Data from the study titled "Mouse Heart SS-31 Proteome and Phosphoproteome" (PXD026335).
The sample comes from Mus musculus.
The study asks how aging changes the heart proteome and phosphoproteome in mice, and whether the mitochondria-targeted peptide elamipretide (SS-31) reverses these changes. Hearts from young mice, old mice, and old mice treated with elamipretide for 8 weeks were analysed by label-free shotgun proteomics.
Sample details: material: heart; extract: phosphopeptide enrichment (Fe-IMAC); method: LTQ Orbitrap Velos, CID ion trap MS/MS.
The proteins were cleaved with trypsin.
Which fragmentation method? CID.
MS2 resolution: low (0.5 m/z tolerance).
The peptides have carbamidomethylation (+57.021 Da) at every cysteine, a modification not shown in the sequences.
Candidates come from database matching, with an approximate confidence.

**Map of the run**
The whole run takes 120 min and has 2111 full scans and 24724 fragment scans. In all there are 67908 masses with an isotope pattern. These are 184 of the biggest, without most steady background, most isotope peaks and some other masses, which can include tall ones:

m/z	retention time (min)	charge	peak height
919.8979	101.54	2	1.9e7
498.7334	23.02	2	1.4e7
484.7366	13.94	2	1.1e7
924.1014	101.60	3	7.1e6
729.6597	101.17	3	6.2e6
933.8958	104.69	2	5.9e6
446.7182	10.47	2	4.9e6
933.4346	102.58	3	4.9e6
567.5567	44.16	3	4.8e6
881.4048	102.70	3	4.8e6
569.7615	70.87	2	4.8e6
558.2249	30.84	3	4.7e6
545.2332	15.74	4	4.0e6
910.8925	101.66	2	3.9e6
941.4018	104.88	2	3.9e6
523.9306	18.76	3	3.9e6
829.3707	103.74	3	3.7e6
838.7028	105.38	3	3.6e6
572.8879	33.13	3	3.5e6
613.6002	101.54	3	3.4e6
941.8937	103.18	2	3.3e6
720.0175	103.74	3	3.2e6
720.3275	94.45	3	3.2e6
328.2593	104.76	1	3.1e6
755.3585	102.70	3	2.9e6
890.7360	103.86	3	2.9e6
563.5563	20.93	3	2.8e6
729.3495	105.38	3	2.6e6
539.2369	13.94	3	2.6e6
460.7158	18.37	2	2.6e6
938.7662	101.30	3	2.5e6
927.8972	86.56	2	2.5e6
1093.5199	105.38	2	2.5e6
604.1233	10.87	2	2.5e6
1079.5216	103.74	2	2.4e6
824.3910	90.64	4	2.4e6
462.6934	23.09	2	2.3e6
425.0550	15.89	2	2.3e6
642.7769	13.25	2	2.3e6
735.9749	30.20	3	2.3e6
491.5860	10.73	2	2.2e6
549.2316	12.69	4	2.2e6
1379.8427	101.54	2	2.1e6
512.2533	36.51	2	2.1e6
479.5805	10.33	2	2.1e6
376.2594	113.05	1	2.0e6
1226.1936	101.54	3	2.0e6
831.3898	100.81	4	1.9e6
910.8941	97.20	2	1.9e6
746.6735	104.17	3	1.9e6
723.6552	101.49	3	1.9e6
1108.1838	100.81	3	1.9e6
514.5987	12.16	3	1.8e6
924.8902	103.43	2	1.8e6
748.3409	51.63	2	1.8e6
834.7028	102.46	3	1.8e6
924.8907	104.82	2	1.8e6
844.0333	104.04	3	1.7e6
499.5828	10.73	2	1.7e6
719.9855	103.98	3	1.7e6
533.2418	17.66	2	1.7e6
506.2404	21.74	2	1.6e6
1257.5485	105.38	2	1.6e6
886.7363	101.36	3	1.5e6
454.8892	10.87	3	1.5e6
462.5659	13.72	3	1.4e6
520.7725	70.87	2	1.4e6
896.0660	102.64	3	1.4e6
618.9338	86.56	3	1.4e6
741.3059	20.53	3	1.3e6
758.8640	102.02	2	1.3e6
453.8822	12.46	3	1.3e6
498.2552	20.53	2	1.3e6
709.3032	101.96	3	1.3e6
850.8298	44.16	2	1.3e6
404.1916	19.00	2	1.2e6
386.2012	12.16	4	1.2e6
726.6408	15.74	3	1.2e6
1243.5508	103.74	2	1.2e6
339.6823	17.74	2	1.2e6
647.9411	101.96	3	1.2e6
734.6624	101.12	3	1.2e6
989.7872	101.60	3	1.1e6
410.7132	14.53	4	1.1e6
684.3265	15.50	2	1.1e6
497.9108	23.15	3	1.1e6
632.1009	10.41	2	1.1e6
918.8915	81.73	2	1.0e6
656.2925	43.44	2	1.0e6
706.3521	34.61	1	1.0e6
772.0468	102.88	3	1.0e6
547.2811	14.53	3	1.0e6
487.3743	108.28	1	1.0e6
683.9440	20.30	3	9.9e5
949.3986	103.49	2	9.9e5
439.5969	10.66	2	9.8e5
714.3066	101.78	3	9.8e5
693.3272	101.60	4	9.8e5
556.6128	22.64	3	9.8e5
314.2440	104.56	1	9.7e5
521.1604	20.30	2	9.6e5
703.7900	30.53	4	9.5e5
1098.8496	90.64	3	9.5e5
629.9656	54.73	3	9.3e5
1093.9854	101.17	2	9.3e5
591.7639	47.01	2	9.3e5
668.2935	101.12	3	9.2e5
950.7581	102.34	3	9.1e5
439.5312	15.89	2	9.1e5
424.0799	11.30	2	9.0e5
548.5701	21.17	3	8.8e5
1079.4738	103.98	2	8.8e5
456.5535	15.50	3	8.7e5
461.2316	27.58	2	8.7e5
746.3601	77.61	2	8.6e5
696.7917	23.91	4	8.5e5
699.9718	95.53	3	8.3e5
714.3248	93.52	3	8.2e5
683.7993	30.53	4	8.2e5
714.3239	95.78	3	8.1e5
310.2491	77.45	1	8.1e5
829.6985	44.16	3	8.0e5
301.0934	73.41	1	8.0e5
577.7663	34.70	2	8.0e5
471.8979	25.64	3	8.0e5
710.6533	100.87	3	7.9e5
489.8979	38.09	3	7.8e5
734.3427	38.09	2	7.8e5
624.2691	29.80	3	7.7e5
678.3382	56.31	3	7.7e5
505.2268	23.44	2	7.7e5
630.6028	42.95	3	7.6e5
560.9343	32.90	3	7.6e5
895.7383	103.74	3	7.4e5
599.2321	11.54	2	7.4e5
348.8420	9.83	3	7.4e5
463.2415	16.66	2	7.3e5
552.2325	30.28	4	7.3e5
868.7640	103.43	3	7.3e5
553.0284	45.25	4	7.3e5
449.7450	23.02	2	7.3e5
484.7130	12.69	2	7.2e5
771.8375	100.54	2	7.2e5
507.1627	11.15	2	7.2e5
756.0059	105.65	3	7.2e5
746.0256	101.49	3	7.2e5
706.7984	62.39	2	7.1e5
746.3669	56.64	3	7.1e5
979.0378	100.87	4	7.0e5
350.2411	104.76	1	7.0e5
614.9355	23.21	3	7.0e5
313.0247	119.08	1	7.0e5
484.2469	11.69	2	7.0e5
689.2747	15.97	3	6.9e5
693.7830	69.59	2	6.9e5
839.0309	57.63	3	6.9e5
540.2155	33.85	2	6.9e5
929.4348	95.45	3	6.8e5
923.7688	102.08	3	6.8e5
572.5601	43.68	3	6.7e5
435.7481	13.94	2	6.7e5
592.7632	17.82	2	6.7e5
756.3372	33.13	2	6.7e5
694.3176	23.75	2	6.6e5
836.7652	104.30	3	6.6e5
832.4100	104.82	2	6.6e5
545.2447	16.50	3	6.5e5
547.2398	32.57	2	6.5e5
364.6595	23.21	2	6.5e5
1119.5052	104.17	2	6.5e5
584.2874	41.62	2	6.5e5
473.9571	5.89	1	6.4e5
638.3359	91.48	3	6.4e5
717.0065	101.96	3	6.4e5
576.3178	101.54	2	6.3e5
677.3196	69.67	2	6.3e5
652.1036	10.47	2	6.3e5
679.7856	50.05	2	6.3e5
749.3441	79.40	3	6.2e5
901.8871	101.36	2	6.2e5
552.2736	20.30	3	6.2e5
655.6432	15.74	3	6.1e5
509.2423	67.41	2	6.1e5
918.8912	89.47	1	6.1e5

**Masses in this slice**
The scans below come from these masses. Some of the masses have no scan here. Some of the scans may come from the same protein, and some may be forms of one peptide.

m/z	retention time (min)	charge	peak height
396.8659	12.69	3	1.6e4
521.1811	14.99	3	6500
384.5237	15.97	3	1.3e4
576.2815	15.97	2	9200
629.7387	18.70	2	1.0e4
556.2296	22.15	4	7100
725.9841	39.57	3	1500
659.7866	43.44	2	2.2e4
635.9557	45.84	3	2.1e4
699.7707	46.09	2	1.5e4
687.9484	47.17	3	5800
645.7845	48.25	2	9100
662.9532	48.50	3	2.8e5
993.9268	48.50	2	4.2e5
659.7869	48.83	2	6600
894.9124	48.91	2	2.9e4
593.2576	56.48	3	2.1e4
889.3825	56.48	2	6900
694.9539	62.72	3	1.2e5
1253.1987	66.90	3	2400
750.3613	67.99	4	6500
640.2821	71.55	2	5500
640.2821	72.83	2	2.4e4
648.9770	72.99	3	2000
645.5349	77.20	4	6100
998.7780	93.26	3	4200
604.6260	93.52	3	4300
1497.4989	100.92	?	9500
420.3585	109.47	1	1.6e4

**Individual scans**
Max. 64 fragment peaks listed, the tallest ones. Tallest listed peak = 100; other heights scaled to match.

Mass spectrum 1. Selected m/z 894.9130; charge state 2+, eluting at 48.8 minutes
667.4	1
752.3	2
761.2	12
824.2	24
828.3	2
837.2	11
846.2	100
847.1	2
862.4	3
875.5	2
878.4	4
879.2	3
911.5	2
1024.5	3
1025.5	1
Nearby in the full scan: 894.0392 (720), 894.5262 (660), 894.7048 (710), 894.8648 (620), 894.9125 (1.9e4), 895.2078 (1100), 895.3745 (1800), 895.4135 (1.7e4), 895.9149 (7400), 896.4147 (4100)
Candidates, best first:
1. TS(ph)PGRADLPGSSSTFTK (55%)
2. T(ph)SPGRADLPGSSSTFTK (5%)
The fragments leave the site open.
Protein: Sorbin and SH3 domain-containing protein 2 (Sorbs2, Q3UTJ2), if the peptide is right
Fragments explained for the first candidate: 667.4 = b7-H3PO4 | 761.2 = y15++ | 846.2 = prec-H3PO4++ | 878.4 = b8 | 879.2 = b8 isotope | 1024.5 = y10 | 1025.5 = y10 isotope

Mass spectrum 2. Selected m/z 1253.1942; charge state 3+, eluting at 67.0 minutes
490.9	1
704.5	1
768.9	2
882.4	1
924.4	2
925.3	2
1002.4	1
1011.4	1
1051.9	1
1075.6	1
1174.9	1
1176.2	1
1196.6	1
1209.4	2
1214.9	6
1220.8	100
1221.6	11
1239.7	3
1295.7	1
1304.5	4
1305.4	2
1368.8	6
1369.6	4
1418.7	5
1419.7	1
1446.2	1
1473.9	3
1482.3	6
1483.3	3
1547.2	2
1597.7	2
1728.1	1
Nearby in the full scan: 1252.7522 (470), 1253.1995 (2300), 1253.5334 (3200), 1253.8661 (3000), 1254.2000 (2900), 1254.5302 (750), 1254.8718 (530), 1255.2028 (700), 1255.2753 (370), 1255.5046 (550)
Candidates, best first:
1. LEECLCNVELM(ox)S(ph)PASSNSSGSLSPSSSSDCLLSR picked at isotope +1 (20%)
2. LEECLCN(deam)VELM(ox)S(ph)PASSNSSGSLSPSSSSDCLLSR (10%)
3. RAHNDHPNNFSRSPPYTDDVNGCWGWQQSWE (5%)
Protein: Serine/threonine-protein kinase TNNI3K (Tnni3k, Q5GIG6), if the peptide is right
Fragments explained for the first candidate: none

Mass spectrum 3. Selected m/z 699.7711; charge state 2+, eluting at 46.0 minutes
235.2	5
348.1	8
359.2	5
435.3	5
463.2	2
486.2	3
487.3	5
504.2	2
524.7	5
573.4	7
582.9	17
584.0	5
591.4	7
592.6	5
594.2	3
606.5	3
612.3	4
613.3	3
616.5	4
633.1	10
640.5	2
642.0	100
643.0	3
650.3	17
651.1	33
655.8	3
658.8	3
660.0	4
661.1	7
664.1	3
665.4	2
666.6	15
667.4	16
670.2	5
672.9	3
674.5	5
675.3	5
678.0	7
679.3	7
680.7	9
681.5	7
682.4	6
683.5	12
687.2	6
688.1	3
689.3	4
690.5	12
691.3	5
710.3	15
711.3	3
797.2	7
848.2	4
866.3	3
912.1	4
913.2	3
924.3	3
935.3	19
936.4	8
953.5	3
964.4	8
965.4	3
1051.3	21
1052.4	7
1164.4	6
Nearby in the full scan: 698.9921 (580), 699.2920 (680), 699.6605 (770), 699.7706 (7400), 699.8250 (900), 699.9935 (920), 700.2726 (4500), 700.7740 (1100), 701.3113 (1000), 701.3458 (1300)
Candidates, best first:
1. SFISS(ph)SPSS(ph)PSR (65%)
2. SFISSS(ph)PSS(ph)PSR (20%)
3. SFISS(ph)SPS(ph)SPSR (10%)
The fragments leave the site open.
Protein: Sorbin and SH3 domain-containing protein 2 (Sorbs2, Q3UTJ2)
Fragments explained for the first candidate: 235.2 = b2 | 348.1 = b3 | 359.2 = y3 | 435.3 = b4 | 504.2 = b5-H3PO4 | 582.9 = y10++ | 591.4 = b6-H3PO4 | 612.3 = y6-H3PO4 | 651.1 = prec-H3PO4++ | 689.3 = b6 | 690.5 = prec-H2O++ | 710.3 = y6 | 711.3 = y6 isotope | 797.2 = y7 | 866.3 = y8-H3PO4 | 953.5 = y9-H3PO4 | 964.4 = y8 | 965.4 = y8 isotope | 1051.3 = y9 | 1052.4 = y9 isotope | 1164.4 = y10

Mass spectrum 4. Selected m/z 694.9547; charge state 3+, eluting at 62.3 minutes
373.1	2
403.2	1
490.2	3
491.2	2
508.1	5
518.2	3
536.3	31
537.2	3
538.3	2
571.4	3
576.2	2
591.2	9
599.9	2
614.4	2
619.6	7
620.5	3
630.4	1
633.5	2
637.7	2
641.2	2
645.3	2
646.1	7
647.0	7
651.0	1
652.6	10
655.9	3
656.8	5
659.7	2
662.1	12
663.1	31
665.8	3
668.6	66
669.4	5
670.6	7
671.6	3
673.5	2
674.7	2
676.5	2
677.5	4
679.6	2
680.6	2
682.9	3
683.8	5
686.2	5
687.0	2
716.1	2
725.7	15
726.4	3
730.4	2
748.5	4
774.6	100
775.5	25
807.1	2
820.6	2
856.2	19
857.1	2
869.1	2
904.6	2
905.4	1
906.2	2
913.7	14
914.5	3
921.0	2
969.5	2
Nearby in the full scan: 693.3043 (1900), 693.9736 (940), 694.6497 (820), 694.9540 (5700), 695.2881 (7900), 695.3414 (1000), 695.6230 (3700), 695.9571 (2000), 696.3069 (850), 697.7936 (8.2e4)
Candidates, best first:
1. GAEDYPDPPLPHSYS(ph)SDR (25%)
2. GAEDYPDPPLPHS(ph)YSSDR (25%)
3. GAEDYPDPPLPHSY(ph)SSDR (25%)
4. GAEDYPDPPLPHSYSS(ph)DR (20%)
The fragments leave the site open.
Protein: Sorbin and SH3 domain-containing protein 2 (Sorbs2, Q3UTJ2)
Fragments explained for the first candidate: 373.1 = b4 | 518.2 = b5-H2O | 536.3 = b5 | 537.2 = b5 isotope | 645.3 = b12++ | 652.6 = y16+++ | 668.6 = y11++ | 725.7 = y12++ or y13-H3PO4++ | 748.5 = b7 | 774.6 = y13++ | 856.2 = y14++ | 913.7 = y15++

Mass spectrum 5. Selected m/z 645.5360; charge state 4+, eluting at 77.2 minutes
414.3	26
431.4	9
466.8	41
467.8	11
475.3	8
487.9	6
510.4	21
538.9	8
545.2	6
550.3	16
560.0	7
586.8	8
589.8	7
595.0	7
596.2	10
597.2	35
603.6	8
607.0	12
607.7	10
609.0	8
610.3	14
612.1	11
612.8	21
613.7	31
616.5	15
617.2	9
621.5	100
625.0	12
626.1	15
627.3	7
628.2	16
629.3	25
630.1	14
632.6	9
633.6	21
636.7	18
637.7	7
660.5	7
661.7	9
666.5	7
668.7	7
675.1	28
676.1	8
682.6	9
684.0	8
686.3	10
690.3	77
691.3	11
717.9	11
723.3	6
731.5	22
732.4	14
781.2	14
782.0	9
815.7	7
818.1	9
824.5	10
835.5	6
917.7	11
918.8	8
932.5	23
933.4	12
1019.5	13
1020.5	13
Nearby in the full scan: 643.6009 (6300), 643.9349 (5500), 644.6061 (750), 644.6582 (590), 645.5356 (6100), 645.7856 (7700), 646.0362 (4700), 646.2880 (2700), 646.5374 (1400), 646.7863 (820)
Candidates, best first:
1. RSTS(ph)PHDVDLCLVSPCEFSHR (70%)
2. RS(ph)TSPHDVDLCLVSPCEFSHR (15%)
3. RST(ph)SPHDVDLCLVSPCEFSHR (10%)
The fragments leave the site open.
Protein: Microtubule-associated protein 1S (Map1s, Q8C052)
Fragments explained for the first candidate: 414.3 = b4-H3PO4 | 431.4 = b7++ | 466.8 = y7++ | 510.4 = y8++ | 560.0 = y9++ | 595.0 = b10++ | 616.5 = y10++ | 621.5 = prec-H3PO4++++ | 626.1 = b11-H3PO4++ | 675.1 = b11++ | 682.6 = b12-H3PO4++ | 690.3 = y17+++ | 731.5 = b12++ | 781.2 = b13++ | 835.5 = y6 | 917.7 = y15++ | 932.5 = y7 | 933.4 = y7 isotope | 1019.5 = y8

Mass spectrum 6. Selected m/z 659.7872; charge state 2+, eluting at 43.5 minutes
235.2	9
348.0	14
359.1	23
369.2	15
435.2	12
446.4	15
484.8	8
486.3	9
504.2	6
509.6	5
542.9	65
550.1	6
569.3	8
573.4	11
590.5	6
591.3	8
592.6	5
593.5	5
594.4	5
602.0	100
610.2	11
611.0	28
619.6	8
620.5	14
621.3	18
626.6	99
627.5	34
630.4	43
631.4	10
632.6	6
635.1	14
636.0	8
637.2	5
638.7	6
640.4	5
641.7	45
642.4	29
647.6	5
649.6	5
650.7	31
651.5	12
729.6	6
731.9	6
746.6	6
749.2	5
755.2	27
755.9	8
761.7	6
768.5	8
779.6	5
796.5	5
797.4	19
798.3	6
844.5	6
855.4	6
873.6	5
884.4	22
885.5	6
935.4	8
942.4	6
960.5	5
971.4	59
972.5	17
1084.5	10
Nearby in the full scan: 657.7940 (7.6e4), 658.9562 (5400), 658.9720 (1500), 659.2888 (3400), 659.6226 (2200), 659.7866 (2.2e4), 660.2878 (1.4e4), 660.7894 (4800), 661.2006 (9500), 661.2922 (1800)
Candidates, best first:
1. SFISSS(ph)PSSPSR (95%)
Protein: Sorbin and SH3 domain-containing protein 2 (Sorbs2, Q3UTJ2)
Peaks accounted for: 235.2 = b2 | 348.0 = b3 | 359.1 = y3 | 435.2 = b4 | 446.4 = y4 | 486.3 = y9++ | 504.2 = b5-H2O | 542.9 = y10++ | 591.3 = b6-H3PO4 | 611.0 = prec-H3PO4++ | 630.4 = y6 | 631.4 = y6 isotope | 650.7 = prec-H2O++ | 797.4 = y7 | 798.3 = y7 isotope | 855.4 = b8-H2O | 884.4 = y8 | 885.5 = y8 isotope | 942.4 = b9-H2O | 960.5 = b9 | 971.4 = y9 | 972.5 = y9 isotope | 1084.5 = y10

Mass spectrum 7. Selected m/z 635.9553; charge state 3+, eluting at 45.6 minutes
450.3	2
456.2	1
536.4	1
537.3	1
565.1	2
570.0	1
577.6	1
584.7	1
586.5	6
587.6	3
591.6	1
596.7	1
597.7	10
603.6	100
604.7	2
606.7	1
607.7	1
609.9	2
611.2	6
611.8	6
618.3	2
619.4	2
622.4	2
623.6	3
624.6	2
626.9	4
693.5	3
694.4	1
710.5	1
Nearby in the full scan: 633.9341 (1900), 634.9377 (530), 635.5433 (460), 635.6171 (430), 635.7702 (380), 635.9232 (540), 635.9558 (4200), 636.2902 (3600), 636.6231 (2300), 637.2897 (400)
Candidates, best first:
1. SLERPSS(ph)SASMAGDFRK (30%)
2. SLERPSSS(ph)ASMAGDFRK (25%)
3. SLERPS(ph)SSASMAGDFRK (15%)
4. SLERPSSSAS(ph)MAGDFRK (10%)
The fragments leave the site open.
Protein: Sorbin and SH3 domain-containing protein 2 (Sorbs2, Q3UTJ2), if the peptide is right
Fragments explained for the first candidate: 450.3 = y3 | 603.6 = prec-H3PO4+++ | 693.5 = y6 | 694.4 = y6 isotope

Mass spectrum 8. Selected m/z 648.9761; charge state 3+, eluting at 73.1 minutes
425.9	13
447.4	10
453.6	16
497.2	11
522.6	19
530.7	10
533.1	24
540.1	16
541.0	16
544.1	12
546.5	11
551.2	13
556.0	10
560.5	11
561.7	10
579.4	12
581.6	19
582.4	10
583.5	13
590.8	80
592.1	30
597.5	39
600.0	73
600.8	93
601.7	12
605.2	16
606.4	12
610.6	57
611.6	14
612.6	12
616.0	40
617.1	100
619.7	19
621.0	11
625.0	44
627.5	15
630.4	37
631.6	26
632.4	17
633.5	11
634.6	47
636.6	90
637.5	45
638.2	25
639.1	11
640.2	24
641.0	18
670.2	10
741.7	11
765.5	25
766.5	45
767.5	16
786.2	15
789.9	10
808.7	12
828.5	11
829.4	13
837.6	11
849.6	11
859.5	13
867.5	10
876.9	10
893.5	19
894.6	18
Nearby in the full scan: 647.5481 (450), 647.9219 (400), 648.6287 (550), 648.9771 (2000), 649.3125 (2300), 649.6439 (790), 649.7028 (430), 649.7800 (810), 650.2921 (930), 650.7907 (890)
Candidates, best first:
1. RSS(ph)LIETGQGAEGGFSLR (50%)
2. RS(ph)SLIETGQGAEGGFSLR (45%)
The fragments leave the site open.
Protein: Regulator of G-protein signaling 3 (Rgs3, Q9DC04)
Fragments explained for the first candidate: 447.4 = y9++ | 522.6 = y4 | 540.1 = y11++ | 579.4 = y5 | 636.6 = y6 | 765.5 = y7 | 766.5 = b6 | 767.5 = b6 isotope | 786.2 = b15++ | 849.6 = b7-H2O | 867.5 = b7 | 893.5 = y9

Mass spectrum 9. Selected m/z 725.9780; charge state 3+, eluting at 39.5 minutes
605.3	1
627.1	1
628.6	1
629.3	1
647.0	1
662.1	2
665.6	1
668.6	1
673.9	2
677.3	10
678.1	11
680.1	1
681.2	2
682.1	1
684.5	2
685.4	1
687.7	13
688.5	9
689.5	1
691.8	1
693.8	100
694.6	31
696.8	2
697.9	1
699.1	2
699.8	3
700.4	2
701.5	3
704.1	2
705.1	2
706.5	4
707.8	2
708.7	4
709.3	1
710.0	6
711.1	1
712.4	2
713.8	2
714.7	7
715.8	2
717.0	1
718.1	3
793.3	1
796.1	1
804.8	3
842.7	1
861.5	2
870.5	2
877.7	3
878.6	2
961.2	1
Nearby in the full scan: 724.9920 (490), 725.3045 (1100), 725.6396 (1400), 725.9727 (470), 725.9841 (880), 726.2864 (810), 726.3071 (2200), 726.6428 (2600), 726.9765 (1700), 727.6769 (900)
Candidates, best first: unassigned

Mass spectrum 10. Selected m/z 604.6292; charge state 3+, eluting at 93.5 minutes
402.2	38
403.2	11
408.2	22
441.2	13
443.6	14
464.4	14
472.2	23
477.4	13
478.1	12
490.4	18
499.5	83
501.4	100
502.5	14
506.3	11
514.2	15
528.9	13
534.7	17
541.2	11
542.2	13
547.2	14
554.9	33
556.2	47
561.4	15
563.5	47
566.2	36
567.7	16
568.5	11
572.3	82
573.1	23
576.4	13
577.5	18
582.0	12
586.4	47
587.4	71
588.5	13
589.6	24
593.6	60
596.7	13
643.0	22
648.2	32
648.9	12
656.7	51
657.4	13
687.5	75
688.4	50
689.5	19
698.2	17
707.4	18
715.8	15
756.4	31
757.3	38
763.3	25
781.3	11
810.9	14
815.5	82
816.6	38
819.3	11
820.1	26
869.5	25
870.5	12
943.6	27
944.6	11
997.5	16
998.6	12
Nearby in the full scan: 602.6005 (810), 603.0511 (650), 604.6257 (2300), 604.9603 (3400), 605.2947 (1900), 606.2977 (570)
Candidates, best first:
1. KS(ph)SMNQLQQWVNLR (45%)
2. KSS(ph)MNQLQQWVNLR (45%)
The fragments leave the site open.
Protein: Pleckstrin homology domain-containing family A member 6 (Plekha6, Q7TQG1)
Fragments explained for the first candidate: 472.2 = y7++ | 499.5 = b8++ | 501.4 = y4 | 502.5 = y4 isotope | 514.2 = b4 | 528.9 = y8++ | 563.5 = b9++ | 572.3 = prec-H3PO4+++ | 656.7 = b10++ | 687.5 = y5 | 756.4 = b6 | 815.5 = y6 | 816.6 = y6 isotope | 869.5 = b7 | 870.5 = b7 isotope | 943.6 = y7 | 944.6 = y7 isotope | 997.5 = b8 | 998.6 = b8 isotope

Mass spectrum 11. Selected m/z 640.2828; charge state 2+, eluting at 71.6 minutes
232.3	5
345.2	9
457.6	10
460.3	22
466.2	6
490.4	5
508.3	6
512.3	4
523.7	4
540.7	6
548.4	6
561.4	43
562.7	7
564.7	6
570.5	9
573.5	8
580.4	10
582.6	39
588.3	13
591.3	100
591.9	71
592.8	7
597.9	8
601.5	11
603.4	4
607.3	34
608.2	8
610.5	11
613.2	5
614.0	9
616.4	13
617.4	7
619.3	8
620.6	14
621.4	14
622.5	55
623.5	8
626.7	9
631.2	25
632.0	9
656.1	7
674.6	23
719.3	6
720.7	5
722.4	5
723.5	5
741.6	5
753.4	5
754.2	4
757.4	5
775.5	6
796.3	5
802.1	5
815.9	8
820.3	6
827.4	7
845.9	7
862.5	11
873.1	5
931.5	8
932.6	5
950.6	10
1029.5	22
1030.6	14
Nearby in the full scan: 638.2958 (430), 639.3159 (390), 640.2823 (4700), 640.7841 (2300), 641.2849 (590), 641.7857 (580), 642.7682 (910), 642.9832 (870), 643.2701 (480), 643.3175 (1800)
Candidates, best first:
1. SYS(ph)STLTDLGR (90%)
2. SYSS(ph)TLTDLGR (5%)
The fragments leave the site open.
Protein: Sorbin and SH3 domain-containing protein 2 (Sorbs2, Q3UTJ2)
Fragments explained for the first candidate: 232.3 = y2 | 345.2 = y3 | 460.3 = y4 | 508.3 = b5-H3PO4 | 561.4 = y5 | 591.3 = prec-H3PO4++ | 631.2 = prec-H2O++ | 674.6 = y6 | 719.3 = b6 | 722.4 = b7-H3PO4 | 757.4 = y7-H2O | 775.5 = y7 | 820.3 = b7 | 862.5 = y8 | 931.5 = y9-H3PO4 | 932.6 = y9-H3PO4 isotope | 950.6 = b9-H3PO4 | 1029.5 = y9 | 1030.6 = y9 isotope

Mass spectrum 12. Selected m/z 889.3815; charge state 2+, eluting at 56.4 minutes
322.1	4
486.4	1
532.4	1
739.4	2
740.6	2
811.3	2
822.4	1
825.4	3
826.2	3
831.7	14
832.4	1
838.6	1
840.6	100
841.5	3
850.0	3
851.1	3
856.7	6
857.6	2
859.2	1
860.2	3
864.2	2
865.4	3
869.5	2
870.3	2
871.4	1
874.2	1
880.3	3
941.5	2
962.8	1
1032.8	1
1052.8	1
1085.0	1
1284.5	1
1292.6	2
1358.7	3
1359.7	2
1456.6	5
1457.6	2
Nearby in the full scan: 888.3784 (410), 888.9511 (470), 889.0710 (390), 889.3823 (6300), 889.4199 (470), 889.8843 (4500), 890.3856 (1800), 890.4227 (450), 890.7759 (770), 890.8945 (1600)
Candidates, best first:
1. SLERPSS(ph)SASMAGDFR (45%)
2. SLERPS(ph)SSASMAGDFR (30%)
3. SLERPSSS(ph)ASMAGDFR (5%)
The fragments leave the site open.
Protein: Sorbin and SH3 domain-containing protein 2 (Sorbs2, Q3UTJ2)
Fragments explained for the first candidate: 322.1 = y2 | 739.4 = b7-H3PO4 | 740.6 = y14-H3PO4++ | 840.6 = prec-H3PO4++ | 880.3 = prec-H2O++ | 1358.7 = b14-H3PO4 | 1359.7 = b14-H3PO4 isotope | 1456.6 = b14 | 1457.6 = b14 isotope

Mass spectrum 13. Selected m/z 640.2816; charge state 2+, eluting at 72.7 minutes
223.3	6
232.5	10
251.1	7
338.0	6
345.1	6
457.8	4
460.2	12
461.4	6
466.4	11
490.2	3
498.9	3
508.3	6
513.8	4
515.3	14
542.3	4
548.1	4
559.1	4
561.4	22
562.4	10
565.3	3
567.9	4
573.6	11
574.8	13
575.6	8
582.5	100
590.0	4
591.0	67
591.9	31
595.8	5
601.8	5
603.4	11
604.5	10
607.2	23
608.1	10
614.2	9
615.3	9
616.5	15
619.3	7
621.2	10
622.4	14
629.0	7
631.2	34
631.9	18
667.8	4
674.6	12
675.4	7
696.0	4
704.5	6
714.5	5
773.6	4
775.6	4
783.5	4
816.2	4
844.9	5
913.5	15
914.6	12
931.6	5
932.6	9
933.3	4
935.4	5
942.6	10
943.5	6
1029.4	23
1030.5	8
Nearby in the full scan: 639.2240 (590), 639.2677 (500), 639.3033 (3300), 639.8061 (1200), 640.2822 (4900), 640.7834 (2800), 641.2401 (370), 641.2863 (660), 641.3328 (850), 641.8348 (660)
The same precursor as scan 11. A modification may sit on another residue here, which would move the fragments between the two sites. The peaks in common include that scan's y2, y4, y5, y6, y7 and y9.
Candidates, best first:
1. SYSS(ph)TLTDLGR (80%)
2. SYSST(ph)LTDLGR (10%)
3. SYS(ph)STLTDLGR (5%)
The fragments leave the site open.
Protein: Sorbin and SH3 domain-containing protein 2 (Sorbs2, Q3UTJ2)
Fragments explained for the first candidate: 223.3 = a2 | 232.5 = y2 | 251.1 = b2 | 460.2 = y4 | 466.4 = y9-H3PO4++ | 508.3 = b5-H3PO4 | 515.3 = y9++ | 561.4 = y5 | 562.4 = y5 isotope | 591.0 = prec-H3PO4++ | 621.2 = b6-H3PO4 | 631.2 = prec-H2O++ | 674.6 = y6 | 775.6 = y7 | 931.6 = y9-H3PO4 | 935.4 = b8 | 942.6 = y8 | 943.5 = y8 isotope | 1029.4 = y9

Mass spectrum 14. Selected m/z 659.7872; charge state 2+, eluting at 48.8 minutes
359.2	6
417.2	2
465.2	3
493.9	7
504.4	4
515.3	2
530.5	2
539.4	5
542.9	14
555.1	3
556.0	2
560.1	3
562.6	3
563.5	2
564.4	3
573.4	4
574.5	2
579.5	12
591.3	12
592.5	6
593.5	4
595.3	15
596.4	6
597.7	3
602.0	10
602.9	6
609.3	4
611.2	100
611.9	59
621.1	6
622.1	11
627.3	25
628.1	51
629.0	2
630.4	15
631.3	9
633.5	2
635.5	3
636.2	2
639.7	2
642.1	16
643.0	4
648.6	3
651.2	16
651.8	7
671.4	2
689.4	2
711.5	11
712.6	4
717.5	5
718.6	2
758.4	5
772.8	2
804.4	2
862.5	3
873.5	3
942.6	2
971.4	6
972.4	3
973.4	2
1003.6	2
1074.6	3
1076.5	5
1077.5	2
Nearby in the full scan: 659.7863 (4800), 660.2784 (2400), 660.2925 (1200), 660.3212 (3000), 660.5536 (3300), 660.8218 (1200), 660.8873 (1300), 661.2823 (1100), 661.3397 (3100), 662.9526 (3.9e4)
Same precursor as scan 6, but 5 min later. A modification may sit on another residue here, which would move the fragments between the two sites. Recurring here: that scan's y3, y6, y9 and y10++.
Candidates, best first:
1. SFIS(ph)SSPSSPSR (95%)
Protein: Sorbin and SH3 domain-containing protein 2 (Sorbs2, Q3UTJ2)
Peaks accounted for: 359.2 = y3 | 417.2 = b4-H3PO4 | 504.4 = b5-H3PO4 | 542.9 = y10++ | 591.3 = b6-H3PO4 | 602.0 = b5 | 611.2 = prec-H3PO4++ | 630.4 = y6 | 671.4 = b6-H2O | 689.4 = b6 | 804.4 = y8 | 862.5 = b9-H3PO4 | 971.4 = y9 | 972.4 = y9 isotope

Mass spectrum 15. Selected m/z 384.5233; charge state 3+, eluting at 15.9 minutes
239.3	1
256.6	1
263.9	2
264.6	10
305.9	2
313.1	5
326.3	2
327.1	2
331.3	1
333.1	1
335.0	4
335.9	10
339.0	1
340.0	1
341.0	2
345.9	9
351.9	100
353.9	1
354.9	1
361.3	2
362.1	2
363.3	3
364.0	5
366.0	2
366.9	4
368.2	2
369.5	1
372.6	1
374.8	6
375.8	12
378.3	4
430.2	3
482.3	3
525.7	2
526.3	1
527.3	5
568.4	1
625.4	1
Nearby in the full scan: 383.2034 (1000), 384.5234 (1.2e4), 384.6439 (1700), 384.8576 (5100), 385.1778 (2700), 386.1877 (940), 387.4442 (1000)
Candidates, best first:
1. TSRVT(ph)PPASR (85%)
2. TS(ph)RVTPPASR (5%)
The fragments leave the site open.
Protein: Coiled-coil-helix-coiled-coil-helix domain-containing protein 2 (Chchd2, Q9D1L0)
Fragments explained for the first candidate: 264.6 = y5++ or b5-H3PO4++ | 327.1 = b3-H2O | 345.9 = y6-H2O++ | 351.9 = prec-H3PO4+++ | 430.2 = y4 | 482.3 = y8++

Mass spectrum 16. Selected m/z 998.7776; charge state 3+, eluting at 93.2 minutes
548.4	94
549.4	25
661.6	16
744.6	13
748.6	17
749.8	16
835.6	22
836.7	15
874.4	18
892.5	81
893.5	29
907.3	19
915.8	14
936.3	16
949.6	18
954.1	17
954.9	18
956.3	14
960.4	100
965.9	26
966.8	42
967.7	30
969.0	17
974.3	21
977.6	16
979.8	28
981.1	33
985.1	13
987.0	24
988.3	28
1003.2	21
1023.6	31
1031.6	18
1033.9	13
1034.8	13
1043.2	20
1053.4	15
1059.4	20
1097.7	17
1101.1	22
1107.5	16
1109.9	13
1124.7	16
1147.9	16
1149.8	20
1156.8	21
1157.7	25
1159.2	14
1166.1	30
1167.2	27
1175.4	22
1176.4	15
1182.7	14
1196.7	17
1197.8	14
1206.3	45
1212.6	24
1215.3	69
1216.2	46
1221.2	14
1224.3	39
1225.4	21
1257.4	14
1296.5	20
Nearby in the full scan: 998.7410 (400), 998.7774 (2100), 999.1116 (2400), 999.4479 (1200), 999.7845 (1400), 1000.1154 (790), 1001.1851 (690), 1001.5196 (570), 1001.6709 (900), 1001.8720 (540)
Candidates, best first:
1. S(ph)LDSAETYSQHAQSLDGTMGSSIPLYR (55%)
2. SLDS(ph)AETYSQHAQSLDGTMGSSIPLYR (30%)
3. SLDSAET(ph)YSQHAQSLDGTMGSSIPLYR (5%)
4. SLDSAETYS(ph)QHAQSLDGTMGSSIPLYR (5%)
The fragments leave the site open.
Protein: Sorbin and SH3 domain-containing protein 2 (Sorbs2, Q3UTJ2)
Fragments explained for the first candidate: 548.4 = y4 | 549.4 = y4 isotope | 661.6 = y5 | 744.6 = b14-H3PO4++ | 748.6 = y6 | 835.6 = y7 | 836.7 = y7 isotope | 892.5 = y8 | 893.5 = y8 isotope | 936.3 = b17++ or b9-H3PO4 | 981.1 = y18++ | 1003.2 = b19-H3PO4++ | 1023.6 = y9 | 1031.6 = b20-H3PO4++ | 1124.7 = y10 | 1156.8 = y21++ | 1215.3 = b23-H2O++ | 1221.2 = y22++ | 1224.3 = b23++ | 1296.5 = y12

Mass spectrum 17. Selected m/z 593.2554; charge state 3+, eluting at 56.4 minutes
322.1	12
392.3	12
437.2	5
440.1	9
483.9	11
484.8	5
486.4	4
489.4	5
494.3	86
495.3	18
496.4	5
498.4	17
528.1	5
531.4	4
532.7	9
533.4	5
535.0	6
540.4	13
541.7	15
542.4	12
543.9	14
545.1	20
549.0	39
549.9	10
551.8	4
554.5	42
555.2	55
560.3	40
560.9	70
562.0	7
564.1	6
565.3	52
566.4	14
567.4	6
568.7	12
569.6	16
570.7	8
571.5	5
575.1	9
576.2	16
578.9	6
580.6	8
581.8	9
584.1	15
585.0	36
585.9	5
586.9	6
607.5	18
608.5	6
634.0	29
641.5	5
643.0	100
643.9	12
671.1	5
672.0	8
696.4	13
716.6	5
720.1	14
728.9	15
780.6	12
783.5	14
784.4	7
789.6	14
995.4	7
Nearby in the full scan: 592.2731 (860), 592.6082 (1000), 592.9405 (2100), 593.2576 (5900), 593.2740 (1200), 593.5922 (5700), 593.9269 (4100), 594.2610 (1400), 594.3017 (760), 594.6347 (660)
Candidates, best first:
1. SLERPSS(ph)SASMAGDFR (45%)
2. SLERPS(ph)SSASMAGDFR (30%)
3. SLERPSSS(ph)ASMAGDFR (20%)
4. S(ph)LERPSSSASMAGDFR (5%)
The fragments leave the site open.
Protein: Sorbin and SH3 domain-containing protein 2 (Sorbs2, Q3UTJ2)
Fragments explained for the first candidate: 322.1 = y2 | 392.3 = y7++ | 437.2 = y3 | 483.9 = y13+++ | 486.4 = b4 | 494.3 = y4 | 495.3 = y4 isotope | 498.4 = b9++ | 541.7 = b10++ | 555.2 = y10++ | 560.9 = prec-H3PO4+++ | 565.3 = y5 | 566.4 = y5 isotope | 607.5 = b11++ | 634.0 = b12-H2O++ | 643.0 = b12++ | 696.4 = y6 | 720.1 = b14-H2O++ | 728.9 = b14++ | 783.5 = y7 | 784.4 = y7 isotope | 789.6 = y14++ | 995.4 = b9

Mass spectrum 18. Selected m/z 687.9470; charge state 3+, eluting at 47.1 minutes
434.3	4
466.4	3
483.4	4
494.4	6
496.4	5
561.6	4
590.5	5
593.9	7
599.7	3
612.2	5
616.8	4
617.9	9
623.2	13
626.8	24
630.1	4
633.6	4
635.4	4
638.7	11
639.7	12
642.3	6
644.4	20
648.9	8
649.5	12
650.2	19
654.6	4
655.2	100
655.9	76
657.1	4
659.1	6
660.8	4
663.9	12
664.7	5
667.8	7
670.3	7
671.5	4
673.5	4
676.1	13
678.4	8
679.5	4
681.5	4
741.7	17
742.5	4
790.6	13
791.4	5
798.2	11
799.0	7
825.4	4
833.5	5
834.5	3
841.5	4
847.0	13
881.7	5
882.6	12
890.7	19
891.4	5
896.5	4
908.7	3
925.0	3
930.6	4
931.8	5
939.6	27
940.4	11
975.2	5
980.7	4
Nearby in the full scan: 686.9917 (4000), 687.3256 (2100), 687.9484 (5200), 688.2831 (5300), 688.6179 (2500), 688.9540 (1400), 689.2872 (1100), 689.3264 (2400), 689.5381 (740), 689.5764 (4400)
Candidates, best first:
1. LANALS(ph)EDT(ph)GPSSYPSHR (30%)
2. LANALS(ph)EDTGPSS(ph)YPSHR (25%)
3. LANALS(ph)EDTGPS(ph)SYPSHR (15%)
The fragments leave the site open.
Protein: Chemerin-like receptor 1 (Cmklr1, P97468), if the peptide is right
Fragments explained for the first candidate: 483.4 = b5 | 496.4 = y4 | 626.8 = y16+++ | 655.2 = prec-H3PO4+++ | 790.6 = y13++ | 847.0 = y14++ | 882.6 = y15++ | 939.6 = y16++

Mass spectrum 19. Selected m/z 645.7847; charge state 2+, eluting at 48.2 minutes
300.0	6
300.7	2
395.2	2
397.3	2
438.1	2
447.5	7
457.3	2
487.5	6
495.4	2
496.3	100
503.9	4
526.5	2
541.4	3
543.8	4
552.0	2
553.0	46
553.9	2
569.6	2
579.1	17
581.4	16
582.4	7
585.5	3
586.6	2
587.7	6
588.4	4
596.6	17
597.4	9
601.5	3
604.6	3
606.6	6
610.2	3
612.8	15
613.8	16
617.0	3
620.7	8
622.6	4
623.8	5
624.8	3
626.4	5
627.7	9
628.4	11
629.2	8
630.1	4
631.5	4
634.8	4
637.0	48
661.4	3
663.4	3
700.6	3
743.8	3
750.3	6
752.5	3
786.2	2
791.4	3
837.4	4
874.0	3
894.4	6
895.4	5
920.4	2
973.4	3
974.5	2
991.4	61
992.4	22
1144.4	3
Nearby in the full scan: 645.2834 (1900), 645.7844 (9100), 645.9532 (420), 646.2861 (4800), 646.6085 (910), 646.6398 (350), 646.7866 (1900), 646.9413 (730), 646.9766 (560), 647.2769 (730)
Candidates, best first:
1. ADLPGSSST(ph)FTK (85%)
2. ADLPGSSSTFT(ph)K (10%)
The fragments leave the site open.
Protein: Sorbin and SH3 domain-containing protein 2 (Sorbs2, Q3UTJ2)
Fragments explained for the first candidate: 395.2 = y3 | 397.3 = b4 | 496.3 = y9++ | 541.4 = b6 | 553.0 = y10++ | 596.6 = prec-H3PO4++ | 628.4 = b7 | 637.0 = prec-H2O++ | 663.4 = y5 | 750.3 = y6 | 837.4 = y7 | 894.4 = y8 | 973.4 = y9-H2O | 974.5 = y9-H2O isotope | 991.4 = y9 | 992.4 = y9 isotope | 1144.4 = b11

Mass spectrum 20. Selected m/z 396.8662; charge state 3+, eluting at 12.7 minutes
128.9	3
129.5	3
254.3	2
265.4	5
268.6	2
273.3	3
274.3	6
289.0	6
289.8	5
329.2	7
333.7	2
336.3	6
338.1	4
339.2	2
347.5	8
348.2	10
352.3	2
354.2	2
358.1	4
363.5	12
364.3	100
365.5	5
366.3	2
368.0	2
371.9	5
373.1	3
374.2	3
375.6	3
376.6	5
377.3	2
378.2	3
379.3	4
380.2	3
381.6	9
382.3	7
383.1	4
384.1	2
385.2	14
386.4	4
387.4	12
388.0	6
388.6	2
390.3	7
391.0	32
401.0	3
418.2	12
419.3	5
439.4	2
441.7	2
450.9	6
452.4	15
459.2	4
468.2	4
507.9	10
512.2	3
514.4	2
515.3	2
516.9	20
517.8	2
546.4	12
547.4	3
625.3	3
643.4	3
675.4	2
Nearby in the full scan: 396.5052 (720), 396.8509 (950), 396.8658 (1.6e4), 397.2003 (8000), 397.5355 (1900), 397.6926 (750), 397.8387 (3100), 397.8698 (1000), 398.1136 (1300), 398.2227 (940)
Candidates, best first:
1. (fo)-KEDIEKENR (85%)
Protein: Troponin I, cardiac muscle (Tnni3, P48787)
Peaks accounted for: 391.0 = prec-H2O+++ | 418.2 = y3 | 419.3 = y3 isotope | 452.4 = y7++ | 507.9 = b8++ or y8-H2O++ | 514.4 = b4 | 516.9 = y8++ | 546.4 = y4 | 547.4 = y4 isotope | 643.4 = b5 | 675.4 = y5

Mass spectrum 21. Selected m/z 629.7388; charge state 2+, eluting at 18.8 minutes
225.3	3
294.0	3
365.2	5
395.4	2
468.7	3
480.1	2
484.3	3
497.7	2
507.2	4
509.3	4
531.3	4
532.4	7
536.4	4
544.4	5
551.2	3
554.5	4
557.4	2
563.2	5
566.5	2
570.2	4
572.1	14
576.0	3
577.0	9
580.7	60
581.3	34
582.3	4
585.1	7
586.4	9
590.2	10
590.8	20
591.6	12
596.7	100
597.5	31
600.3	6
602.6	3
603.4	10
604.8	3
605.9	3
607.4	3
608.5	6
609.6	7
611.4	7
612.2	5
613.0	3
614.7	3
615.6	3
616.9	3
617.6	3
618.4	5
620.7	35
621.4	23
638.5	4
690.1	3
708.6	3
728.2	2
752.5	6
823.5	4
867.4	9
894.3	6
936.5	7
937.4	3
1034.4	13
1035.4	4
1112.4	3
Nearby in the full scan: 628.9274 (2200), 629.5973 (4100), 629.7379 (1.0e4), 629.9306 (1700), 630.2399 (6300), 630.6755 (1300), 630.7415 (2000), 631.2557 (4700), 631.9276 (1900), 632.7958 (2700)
Candidates, best first:
1. SHS(ph)DNGTDAFK (98%)
Protein: Sorbin and SH3 domain-containing protein 2 (Sorbs2, Q3UTJ2)
Peaks accounted for: 365.2 = y3 | 468.7 = y9-H3PO4++ | 507.2 = b4 | 563.2 = y5-H2O | 580.7 = prec-H3PO4++ | 581.3 = y5 | 582.3 = y5 isotope | 586.4 = y10++ | 620.7 = prec-H2O++ | 752.5 = y7 | 867.4 = y8 or b9-H3PO4 | 894.3 = b8 | 936.5 = y9-H3PO4 | 937.4 = y9-H3PO4 isotope | 1034.4 = y9 | 1035.4 = y9 isotope | 1112.4 = b10

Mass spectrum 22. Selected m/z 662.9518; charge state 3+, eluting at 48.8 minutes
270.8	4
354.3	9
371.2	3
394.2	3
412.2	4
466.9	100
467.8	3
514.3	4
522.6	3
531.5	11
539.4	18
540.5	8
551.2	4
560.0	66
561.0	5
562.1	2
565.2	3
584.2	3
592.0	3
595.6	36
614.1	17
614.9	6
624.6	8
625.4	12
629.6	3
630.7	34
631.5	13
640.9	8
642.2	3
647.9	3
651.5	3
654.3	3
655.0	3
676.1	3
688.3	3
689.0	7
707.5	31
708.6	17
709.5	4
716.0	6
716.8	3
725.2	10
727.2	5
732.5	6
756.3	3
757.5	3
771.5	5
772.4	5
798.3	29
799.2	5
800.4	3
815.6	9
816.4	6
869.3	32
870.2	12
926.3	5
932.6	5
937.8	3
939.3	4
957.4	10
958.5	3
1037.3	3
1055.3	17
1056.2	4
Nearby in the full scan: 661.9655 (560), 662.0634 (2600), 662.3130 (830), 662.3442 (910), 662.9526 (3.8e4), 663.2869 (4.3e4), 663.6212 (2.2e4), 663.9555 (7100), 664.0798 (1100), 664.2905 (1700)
Candidates, best first:
1. (ac)-ADES(ph)SDAAGEPQPAPAPVR (85%)
2. (ac)-ADESS(ph)DAAGEPQPAPAPVR (15%)
The fragments leave the site open.
Protein: Troponin I, cardiac muscle (Tnni3, P48787)
Fragments explained for the first candidate: 354.3 = y3-NH3 or y7++ | 466.9 = y9++ | 514.3 = b5-H3PO4 | 531.5 = y10++ | 539.4 = y5 | 540.5 = y5 isotope | 560.0 = y11++ | 595.6 = y12++ | 630.7 = prec-H3PO4+++ | 707.5 = y7 | 708.6 = y7 isotope | 725.2 = b14++ | 727.2 = b6 | 798.3 = b7 | 799.2 = b7 isotope | 815.6 = y16++ | 869.3 = b8 | 870.2 = b8 isotope | 926.3 = b9 | 932.6 = y9 | 957.4 = b10-H3PO4 | 958.5 = b10-H3PO4 isotope | 1055.3 = b10 | 1056.2 = b10 isotope

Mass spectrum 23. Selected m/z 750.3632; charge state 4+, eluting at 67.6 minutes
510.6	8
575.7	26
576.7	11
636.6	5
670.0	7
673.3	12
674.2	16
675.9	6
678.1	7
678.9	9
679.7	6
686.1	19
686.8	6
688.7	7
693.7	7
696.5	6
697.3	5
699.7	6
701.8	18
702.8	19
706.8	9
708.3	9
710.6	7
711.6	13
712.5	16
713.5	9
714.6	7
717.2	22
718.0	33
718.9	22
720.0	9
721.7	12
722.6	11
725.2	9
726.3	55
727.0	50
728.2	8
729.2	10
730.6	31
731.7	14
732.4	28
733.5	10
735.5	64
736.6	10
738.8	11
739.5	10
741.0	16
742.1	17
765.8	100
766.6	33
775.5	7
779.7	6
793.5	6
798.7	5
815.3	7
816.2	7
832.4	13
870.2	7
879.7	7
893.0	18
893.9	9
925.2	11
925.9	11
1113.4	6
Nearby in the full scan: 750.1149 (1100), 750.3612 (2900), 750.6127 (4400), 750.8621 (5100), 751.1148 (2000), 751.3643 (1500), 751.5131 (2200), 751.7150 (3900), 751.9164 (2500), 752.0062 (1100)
Candidates, best first:
1. S(ph)HSDN(deam)GTDAFKEVPSPVPPPHVPPRPR (60%)
2. S(ph)HSDNGTDAFKEVPSPVPPPHVPPRPR picked at isotope +1 (5%)
A deamidated peptide is hard to tell from a heavier isotope of the unmodified one.
Protein: Sorbin and SH3 domain-containing protein 2 (Sorbs2, Q3UTJ2), if the peptide is right
Fragments explained for the first candidate: 686.1 = b12++ or b13-H3PO4++ | 717.2 = y13++ | 726.3 = prec-H3PO4++++ | 735.5 = b13++ | 765.8 = y14++ | 879.7 = y16++ | 925.2 = b18-H3PO4++ or b17++ | 1113.4 = b10

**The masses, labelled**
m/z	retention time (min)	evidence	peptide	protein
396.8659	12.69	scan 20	(fo)-KEDIEKENR	Tnni3
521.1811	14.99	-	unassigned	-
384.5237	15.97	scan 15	TSRVT(ph)PPASR (site uncertain)	Chchd2
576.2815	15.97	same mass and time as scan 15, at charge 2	TSRVT(ph)PPASR (site uncertain)	Chchd2
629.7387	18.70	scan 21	SHS(ph)DNGTDAFK	Sorbs2
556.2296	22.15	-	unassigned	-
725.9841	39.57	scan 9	unassigned	-
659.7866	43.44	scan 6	SFISSS(ph)PSSPSR	Sorbs2
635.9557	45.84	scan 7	SLERPSS(ph)SASMAGDFRK (only a guess)	Sorbs2, if the peptide is right
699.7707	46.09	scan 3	SFISS(ph)SPSS(ph)PSR (site uncertain)	Sorbs2
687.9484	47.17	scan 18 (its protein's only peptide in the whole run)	LANALS(ph)EDT(ph)GPSSYPSHR (only a guess)	Cmklr1, if the peptide is right (rests on one peptide)
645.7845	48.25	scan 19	ADLPGSSST(ph)FTK (site uncertain)	Sorbs2
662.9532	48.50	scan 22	(ac)-ADES(ph)SDAAGEPQPAPAPVR (site uncertain)	Tnni3
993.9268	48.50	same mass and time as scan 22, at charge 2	(ac)-ADES(ph)SDAAGEPQPAPAPVR (site uncertain)	Tnni3
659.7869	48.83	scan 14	SFIS(ph)SSPSSPSR	Sorbs2
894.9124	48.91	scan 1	TS(ph)PGRADLPGSSSTFTK (uncertain)	Sorbs2, if the peptide is right
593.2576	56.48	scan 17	SLERPSS(ph)SASMAGDFR (site uncertain)	Sorbs2
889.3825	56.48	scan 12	SLERPSS(ph)SASMAGDFR (site uncertain)	Sorbs2
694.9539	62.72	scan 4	GAEDYPDPPLPHSYS(ph)SDR (site uncertain)	Sorbs2
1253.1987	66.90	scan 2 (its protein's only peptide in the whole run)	LEECLCNVELM(ox)S(ph)PASSNSSGSLSPSSSSDCLLSR picked at isotope +1 (only a guess)	Tnni3k, if the peptide is right (rests on one peptide)
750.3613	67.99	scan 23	S(ph)HSDN(deam)GTDAFKEVPSPVPPPHVPPRPR (uncertain)	Sorbs2, if the peptide is right
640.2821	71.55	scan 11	SYS(ph)STLTDLGR (site uncertain)	Sorbs2
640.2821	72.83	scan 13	SYSS(ph)TLTDLGR (site uncertain)	Sorbs2
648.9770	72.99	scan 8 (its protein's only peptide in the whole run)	RSS(ph)LIETGQGAEGGFSLR (site uncertain)	Rgs3 (rests on one peptide)
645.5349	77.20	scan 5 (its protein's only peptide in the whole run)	RSTS(ph)PHDVDLCLVSPCEFSHR (site uncertain)	Map1s (rests on one peptide)
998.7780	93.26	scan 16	S(ph)LDSAETYSQHAQSLDGTMGSSIPLYR (site uncertain)	Sorbs2
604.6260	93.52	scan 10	KS(ph)SMNQLQQWVNLR (site uncertain)	Plekha6
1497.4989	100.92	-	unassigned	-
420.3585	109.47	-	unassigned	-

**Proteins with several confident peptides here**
- Scans 3, 4, 6, 11, 12, 13, 14, 16, 17, 19 and 21: 7 peptides of Sorbin and SH3 domain-containing protein 2 (Sorbs2, Q3UTJ2). These scans cover residues 130-156, 237-247, 319-334, 362-385, 921-931 and 1083-1100 of its 1180 residues. Scans 1, 7 and 23 may belong here too.
- Scans 20 and 22: 2 peptides of Troponin I, cardiac muscle (Tnni3, P48787). These scans cover residues 2-20 and 179-187 of its 211 residues.